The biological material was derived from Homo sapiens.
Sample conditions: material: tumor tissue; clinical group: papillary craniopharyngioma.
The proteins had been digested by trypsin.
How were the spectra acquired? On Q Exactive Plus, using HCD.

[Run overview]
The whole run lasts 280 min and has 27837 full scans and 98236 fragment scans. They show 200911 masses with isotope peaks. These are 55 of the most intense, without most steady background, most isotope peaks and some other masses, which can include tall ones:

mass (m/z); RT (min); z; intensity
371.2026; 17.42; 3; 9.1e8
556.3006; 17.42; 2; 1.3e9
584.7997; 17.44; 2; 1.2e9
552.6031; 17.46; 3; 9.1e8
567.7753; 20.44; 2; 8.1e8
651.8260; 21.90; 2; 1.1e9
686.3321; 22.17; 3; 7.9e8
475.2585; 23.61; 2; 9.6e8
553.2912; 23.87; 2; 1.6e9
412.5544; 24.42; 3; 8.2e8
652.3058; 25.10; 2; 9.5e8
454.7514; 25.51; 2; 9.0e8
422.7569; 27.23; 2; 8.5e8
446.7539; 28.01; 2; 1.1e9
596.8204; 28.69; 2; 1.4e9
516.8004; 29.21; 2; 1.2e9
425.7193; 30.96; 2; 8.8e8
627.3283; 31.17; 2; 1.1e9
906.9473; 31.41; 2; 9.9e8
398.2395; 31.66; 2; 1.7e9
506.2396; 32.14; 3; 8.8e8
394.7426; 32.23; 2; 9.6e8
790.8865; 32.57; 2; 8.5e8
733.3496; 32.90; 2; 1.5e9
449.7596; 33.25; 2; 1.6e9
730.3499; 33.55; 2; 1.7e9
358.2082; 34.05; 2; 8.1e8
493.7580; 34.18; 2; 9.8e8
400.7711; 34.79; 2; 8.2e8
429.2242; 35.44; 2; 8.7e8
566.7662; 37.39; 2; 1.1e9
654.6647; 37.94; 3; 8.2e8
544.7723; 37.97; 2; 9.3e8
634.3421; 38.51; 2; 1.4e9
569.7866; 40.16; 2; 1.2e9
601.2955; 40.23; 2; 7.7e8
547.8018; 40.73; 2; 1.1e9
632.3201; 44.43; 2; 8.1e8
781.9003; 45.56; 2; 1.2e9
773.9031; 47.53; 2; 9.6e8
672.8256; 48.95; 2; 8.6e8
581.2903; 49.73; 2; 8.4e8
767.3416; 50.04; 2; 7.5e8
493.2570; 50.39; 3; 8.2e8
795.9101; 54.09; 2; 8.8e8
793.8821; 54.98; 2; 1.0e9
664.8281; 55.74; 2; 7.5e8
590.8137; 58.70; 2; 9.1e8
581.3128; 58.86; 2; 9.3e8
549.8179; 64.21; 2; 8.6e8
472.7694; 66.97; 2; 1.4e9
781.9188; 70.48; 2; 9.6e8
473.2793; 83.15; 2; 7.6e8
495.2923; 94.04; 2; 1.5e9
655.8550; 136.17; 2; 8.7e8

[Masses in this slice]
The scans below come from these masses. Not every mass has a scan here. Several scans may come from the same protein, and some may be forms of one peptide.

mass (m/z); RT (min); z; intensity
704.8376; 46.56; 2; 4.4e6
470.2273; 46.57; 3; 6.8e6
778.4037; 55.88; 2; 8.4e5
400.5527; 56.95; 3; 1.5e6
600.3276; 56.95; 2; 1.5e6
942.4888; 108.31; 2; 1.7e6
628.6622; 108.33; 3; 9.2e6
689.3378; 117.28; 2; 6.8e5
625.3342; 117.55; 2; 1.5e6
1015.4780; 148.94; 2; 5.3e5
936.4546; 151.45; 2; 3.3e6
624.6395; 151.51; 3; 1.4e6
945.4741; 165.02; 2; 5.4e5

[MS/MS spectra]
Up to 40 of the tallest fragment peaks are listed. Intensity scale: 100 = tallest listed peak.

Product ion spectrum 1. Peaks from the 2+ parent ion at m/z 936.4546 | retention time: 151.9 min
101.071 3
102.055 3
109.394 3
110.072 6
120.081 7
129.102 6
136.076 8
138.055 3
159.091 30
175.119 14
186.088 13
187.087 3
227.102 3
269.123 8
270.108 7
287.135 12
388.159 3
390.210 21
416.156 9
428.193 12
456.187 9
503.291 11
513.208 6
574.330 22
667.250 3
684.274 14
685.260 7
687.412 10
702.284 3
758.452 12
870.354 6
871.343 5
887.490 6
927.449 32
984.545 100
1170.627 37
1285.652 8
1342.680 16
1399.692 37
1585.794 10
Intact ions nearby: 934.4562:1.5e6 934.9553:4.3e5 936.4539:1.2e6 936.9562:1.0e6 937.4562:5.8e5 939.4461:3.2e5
Matches:
1) QGTWGGDWPEALAISQR (almost certain, 99%)
Fragment ions: 175.119 (y(1)), 390.210 (y(3)), 503.291 (y(4)), 574.330 (y(5)), 687.412 (y(6)), 758.452 (y(7)), 887.490 (y(8)), 984.545 (y(9)), 1170.627 (y(10)), 1285.652 (y(11)), 1342.680 (y(12)), 1399.692 (y(13)), 1585.794 (y(14)), 186.088 (b(2)), 287.135 (b(3)), 702.284 (b(7)), 269.123 (b(3)-H2O), 270.108 (b(3)-NH3), 456.187 (b(4)-NH3), 513.208 (b(5)-NH3), 684.274 (b(7)-H2O), 685.260 (b(7)-NH3), 870.354 (b(8)-H2O), 871.343 (b(8)-NH3), 101.071 (a(1)), 927.449 (precursor-H2O++), 227.102 (int PE), 416.156 (int WGGD), 102.055 (Imm-E), 159.091 (Imm-W)

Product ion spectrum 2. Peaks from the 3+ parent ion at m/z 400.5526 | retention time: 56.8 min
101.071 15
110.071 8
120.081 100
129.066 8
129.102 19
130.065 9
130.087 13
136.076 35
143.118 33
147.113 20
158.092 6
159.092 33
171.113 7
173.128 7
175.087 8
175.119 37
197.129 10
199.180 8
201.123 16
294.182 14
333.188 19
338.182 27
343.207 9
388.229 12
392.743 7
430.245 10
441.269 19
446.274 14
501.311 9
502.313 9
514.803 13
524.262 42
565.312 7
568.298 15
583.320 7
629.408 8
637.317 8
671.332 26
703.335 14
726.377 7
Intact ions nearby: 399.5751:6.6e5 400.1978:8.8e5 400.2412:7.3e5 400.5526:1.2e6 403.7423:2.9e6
Matches:
1) RPWGAWLSAR (highly likely, 90%)
Fragment ions: 175.119 (y(1)), 333.188 (y(3)), 446.274 (y(4)), 568.298 (b(5)), 158.092 (y(1)-NH3), 159.092 (Imm-W)

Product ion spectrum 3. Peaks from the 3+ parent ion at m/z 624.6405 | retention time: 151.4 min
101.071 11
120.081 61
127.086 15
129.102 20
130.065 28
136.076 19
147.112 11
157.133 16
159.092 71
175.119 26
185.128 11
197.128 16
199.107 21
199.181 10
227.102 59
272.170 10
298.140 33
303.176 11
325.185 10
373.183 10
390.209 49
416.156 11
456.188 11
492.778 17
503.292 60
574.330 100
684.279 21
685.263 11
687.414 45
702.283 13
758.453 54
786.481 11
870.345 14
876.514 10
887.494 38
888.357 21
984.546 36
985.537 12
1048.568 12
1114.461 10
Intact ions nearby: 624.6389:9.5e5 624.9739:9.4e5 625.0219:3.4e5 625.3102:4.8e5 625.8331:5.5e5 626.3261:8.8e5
The same neutral mass as scan 1, in a different charge state and at about the same time. Shared peaks include scan 1's y(1), y(3), y(4), y(5), y(6), y(7), y(8) and y(9).
Matches:
1) QGTWGGDWPEALAISQR (almost certain, 99%)
Fragment ions: 175.119 (y(1)), 303.176 (y(2)), 390.209 (y(3)), 503.292 (y(4)), 574.330 (y(5)), 687.414 (y(6)), 758.453 (y(7)), 887.494 (y(8)), 984.546 (y(9)), 492.778 (y(9)++), 702.283 (b(7)), 888.357 (b(8)), 1114.461 (b(10)), 373.183 (y(3)-NH3), 456.188 (b(4)-NH3), 684.279 (b(7)-H2O), 685.263 (b(7)-NH3), 870.345 (b(8)-H2O), 101.071 (a(1)), 157.133 (int AL-CO), 185.128 (int AL), 199.107 (int PE-CO), 227.102 (int PE), 298.140 (int PEA), 416.156 (int WGGD), 159.092 (Imm-W)

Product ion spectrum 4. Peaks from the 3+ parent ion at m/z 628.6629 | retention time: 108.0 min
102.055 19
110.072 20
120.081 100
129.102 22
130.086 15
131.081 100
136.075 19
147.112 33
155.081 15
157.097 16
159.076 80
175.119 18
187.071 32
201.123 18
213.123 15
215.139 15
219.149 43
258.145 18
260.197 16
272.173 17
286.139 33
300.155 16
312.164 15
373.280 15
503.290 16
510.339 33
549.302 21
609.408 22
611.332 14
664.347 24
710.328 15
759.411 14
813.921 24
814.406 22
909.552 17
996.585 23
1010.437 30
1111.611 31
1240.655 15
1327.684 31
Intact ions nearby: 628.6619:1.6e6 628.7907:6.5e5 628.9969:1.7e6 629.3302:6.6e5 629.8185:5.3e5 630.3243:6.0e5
Matches:
1) SAVGELSEDSSNVVHLIK (almost certain, 99%)
Fragment ions: 147.112 (y(1)), 260.197 (y(2)), 373.280 (y(3)), 510.339 (y(4)), 609.408 (y(5)), 909.552 (y(8)), 996.585 (y(9)), 1111.611 (y(10)), 1240.655 (y(11)), 1327.684 (y(12)), 664.347 (y(12)++), 813.921 (y(15)++), 159.076 (b(2)), 258.145 (b(3)), 129.102 (y(1)-H2O), 130.086 (y(1)-NH3), 131.081 (a(2)), 157.097 (int VG), 187.071 (int GE), 201.123 (int LS), 286.139 (int VGE), 300.155 (int GEL), 102.055 (Imm-E), 110.072 (Imm-H)

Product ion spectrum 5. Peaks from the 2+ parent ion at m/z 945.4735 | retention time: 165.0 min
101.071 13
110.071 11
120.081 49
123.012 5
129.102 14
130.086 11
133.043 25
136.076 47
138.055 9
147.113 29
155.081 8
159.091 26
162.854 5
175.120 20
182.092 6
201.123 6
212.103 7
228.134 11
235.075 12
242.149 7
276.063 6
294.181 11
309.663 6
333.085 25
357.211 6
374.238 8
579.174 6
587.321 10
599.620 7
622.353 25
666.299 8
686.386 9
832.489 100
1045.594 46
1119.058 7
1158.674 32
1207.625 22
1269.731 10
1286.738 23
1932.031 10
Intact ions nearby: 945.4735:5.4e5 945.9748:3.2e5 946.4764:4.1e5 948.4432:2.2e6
Matches:
1) GDC[+57.0215]DGVQINVPITFQVK (almost certain, 99%)
Fragment ions: 147.113 (y(1)), 374.238 (y(3)), 622.353 (y(5)), 832.489 (y(7)), 1045.594 (y(9)), 1158.674 (y(10)), 1286.738 (y(11)), 333.085 (b(3)), 129.102 (y(1)-H2O), 130.086 (y(1)-NH3), 357.211 (y(3)-NH3), 228.134 (int VQ), 242.149 (int QI), 276.063 (int DC[+57.0215]), 686.386 (int PITFQV), 101.071 (Imm-Q), 120.081 (Imm-F), 133.043 (Imm-C(cam))

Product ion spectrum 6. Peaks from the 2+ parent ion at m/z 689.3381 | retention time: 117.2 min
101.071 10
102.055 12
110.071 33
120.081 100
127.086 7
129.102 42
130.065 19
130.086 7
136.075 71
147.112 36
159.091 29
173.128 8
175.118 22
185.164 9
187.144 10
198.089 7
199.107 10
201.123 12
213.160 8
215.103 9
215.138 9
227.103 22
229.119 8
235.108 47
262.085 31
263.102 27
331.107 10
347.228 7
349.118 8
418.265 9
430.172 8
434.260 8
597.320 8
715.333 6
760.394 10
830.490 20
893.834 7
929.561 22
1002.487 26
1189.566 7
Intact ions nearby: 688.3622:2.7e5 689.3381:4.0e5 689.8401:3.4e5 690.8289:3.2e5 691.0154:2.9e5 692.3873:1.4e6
Matches:
1) DFINQYYSSIK (almost certain, 99%)
Fragment ions: 147.112 (y(1)), 347.228 (y(3)), 434.260 (y(4)), 597.320 (y(5)), 1002.487 (y(8)), 263.102 (b(2)), 129.102 (y(1)-H2O), 130.086 (y(1)-NH3), 235.108 (a(2)), 173.128 (int SI-CO), 201.123 (int SI), 101.071 (Imm-Q), 120.081 (Imm-F), 136.075 (Imm-Y)

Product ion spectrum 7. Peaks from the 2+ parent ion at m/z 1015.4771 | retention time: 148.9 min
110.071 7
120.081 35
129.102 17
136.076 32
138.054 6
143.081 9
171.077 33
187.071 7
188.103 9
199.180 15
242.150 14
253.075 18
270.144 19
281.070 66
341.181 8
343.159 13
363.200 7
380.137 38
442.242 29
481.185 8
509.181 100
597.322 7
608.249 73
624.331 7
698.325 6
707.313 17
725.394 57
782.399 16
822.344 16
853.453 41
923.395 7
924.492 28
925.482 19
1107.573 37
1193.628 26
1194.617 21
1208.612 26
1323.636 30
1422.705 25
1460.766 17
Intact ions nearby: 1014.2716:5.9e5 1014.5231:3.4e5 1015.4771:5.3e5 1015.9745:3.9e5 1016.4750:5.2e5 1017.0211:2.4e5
Matches:
1) C[+39.9949]HVEVVDTPDIFSSQVSK (more likely than not, 75%)
Fragment ions: 782.399 (y(7)), 1107.573 (y(10)), 1208.612 (y(11)), 1323.636 (y(12)), 1422.705 (y(13)), 281.070 (b(2)), 380.137 (b(3)), 509.181 (b(4)), 608.249 (b(5)), 707.313 (b(6)), 822.344 (b(7)), 923.395 (b(8)), 698.325 (b(12)++), 129.102 (y(1)-H2O), 253.075 (a(2)), 481.185 (a(4)), 110.071 (Imm-H), 120.081 (Imm-F)

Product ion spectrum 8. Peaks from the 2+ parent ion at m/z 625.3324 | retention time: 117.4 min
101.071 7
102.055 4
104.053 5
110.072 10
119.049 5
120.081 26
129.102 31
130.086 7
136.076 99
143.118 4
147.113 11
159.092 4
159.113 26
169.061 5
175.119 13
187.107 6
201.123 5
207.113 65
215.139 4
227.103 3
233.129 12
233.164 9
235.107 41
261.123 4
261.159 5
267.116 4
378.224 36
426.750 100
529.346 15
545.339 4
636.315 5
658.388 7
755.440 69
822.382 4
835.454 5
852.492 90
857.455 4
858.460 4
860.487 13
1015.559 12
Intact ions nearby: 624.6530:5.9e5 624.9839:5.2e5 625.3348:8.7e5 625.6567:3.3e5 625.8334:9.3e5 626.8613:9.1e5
Matches:
1) SFYPPELQLR (almost certain, 99%)
Fragment ions: 175.119 (y(1)), 529.346 (y(4)), 658.388 (y(5)), 755.440 (y(6)), 378.224 (y(6)++), 852.492 (y(7)), 426.750 (y(7)++), 1015.559 (y(8)), 235.107 (b(2)), 207.113 (a(2)), 227.103 (int PE), 233.129 (int YP-CO), 261.123 (int YP), 101.071 (Imm-Q), 102.055 (Imm-E), 120.081 (Imm-F), 136.076 (Imm-Y)

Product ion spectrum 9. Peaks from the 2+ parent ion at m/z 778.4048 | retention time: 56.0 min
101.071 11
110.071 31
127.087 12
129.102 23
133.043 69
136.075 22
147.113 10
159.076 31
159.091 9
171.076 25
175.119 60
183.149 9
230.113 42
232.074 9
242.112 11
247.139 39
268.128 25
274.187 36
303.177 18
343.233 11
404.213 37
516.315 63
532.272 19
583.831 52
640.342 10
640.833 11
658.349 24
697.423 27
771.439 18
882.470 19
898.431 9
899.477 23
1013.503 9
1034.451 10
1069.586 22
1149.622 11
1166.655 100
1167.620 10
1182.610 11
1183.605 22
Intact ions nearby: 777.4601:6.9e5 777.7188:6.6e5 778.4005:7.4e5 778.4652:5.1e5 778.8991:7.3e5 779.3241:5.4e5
Matches:
1) SAAC[+57.0215]PGLQLSNNPVK (highly likely, 90%)
Fragment ions: 147.113 (y(1)), 343.233 (y(3)), 658.349 (y(6)), 771.439 (y(7)), 899.477 (y(8)), 1069.586 (y(10)), 1166.655 (y(11)), 583.831 (y(11)++), 159.076 (b(2)), 230.113 (b(3)), 898.431 (b(9)), 129.102 (y(1)-H2O), 640.342 (y(6)-H2O), 882.470 (y(8)-NH3), 1149.622 (y(11)-NH3), 101.071 (Imm-Q), 133.043 (Imm-C(cam))

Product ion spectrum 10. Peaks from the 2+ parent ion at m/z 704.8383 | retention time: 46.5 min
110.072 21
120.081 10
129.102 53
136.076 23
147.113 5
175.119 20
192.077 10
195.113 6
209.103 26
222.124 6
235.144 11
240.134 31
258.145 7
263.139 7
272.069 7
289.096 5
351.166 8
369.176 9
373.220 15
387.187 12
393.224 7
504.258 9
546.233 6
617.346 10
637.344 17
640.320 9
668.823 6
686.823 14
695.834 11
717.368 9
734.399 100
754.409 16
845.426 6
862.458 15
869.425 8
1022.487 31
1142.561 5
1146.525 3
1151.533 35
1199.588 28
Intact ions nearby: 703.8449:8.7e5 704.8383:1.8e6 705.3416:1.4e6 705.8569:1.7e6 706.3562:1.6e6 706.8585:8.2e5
Matches:
1) EKEC[+57.0215]QPPFAFR (almost certain, 99%)
Fragment ions: 175.119 (y(1)), 393.224 (y(3)), 637.344 (y(5)), 734.399 (y(6)), 862.458 (y(7)), 1022.487 (y(8)), 1151.533 (y(9)), 640.320 (y(10)++), 258.145 (b(2)), 387.187 (b(3)), 717.368 (y(6)-NH3), 845.426 (y(7)-NH3), 240.134 (b(2)-H2O), 369.176 (b(3)-H2O), 695.834 (precursor-H2O++), 195.113 (int PP), 289.096 (int C[+57.0215]Q), 546.233 (int KEC[+57.0215]Q), 120.081 (Imm-F)

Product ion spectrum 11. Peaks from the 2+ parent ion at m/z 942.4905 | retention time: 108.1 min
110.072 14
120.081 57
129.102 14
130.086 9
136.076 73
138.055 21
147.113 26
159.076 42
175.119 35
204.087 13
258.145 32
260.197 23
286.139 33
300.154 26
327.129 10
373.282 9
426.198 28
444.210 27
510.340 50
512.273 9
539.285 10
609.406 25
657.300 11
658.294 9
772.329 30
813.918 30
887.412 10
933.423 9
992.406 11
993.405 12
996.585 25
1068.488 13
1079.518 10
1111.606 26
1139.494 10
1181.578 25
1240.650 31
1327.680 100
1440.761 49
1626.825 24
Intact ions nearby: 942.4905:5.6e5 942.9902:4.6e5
The same neutral mass as scan 4, at another charge and at about the same time. The peaks in common include that scan's y(3), y(4), y(5), y(9), y(10), y(11), y(12) and y(15)++.
Matches:
1) SAVGELSEDSSNVVHLIK (almost certain, 99%)
Fragment ions: 147.113 (y(1)), 260.197 (y(2)), 373.282 (y(3)), 510.340 (y(4)), 609.406 (y(5)), 996.585 (y(9)), 1111.606 (y(10)), 1240.650 (y(11)), 1327.680 (y(12)), 1440.761 (y(13)), 1626.825 (y(15)), 813.918 (y(15)++), 159.076 (b(2)), 258.145 (b(3)), 444.210 (b(5)), 129.102 (y(1)-H2O), 130.086 (y(1)-NH3), 426.198 (b(5)-H2O), 539.285 (b(6)-H2O), 286.139 (int VGE), 300.154 (int GEL), 110.072 (Imm-H)

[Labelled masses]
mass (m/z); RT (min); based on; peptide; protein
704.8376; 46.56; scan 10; EKEC[+57.0215]QPPFAFR; ITGB2
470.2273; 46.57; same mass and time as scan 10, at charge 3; EKEC[+57.0215]QPPFAFR; ITGB2
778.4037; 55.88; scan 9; SAAC[+57.0215]PGLQLSNNPVK; ITGB2
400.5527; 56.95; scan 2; RPWGAWLSAR; GIMAP1
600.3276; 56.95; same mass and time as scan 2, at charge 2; RPWGAWLSAR; GIMAP1
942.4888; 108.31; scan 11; SAVGELSEDSSNVVHLIK; ITGB2
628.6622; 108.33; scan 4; SAVGELSEDSSNVVHLIK; ITGB2
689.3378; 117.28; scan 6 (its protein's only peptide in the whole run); DFINQYYSSIK; NOS3 (rests on one peptide)
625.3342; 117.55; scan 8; SFYPPELQLR; FCGRT
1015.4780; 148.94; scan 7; C[+39.9949]HVEVVDTPDIFSSQVSK (uncertain); GIMAP1, if the peptide is right
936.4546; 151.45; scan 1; QGTWGGDWPEALAISQR; FCGRT
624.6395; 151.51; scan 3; QGTWGGDWPEALAISQR; FCGRT
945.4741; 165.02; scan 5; GDC[+57.0215]DGVQINVPITFQVK; ITGB2

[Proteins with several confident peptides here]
- Scans 1, 3 and 8: 2 peptides of IgG receptor FcRn large subunit p51 (FCGRT, P55899). These scans cover residues 147-163 and 225-234 of its 365 residues.
- Scans 4, 5, 9, 10 and 11: 4 peptides of Integrin beta-2 (ITGB2, P05107). These scans cover residues 195-205, 340-357, 398-414 and 644-658 of its 769 residues.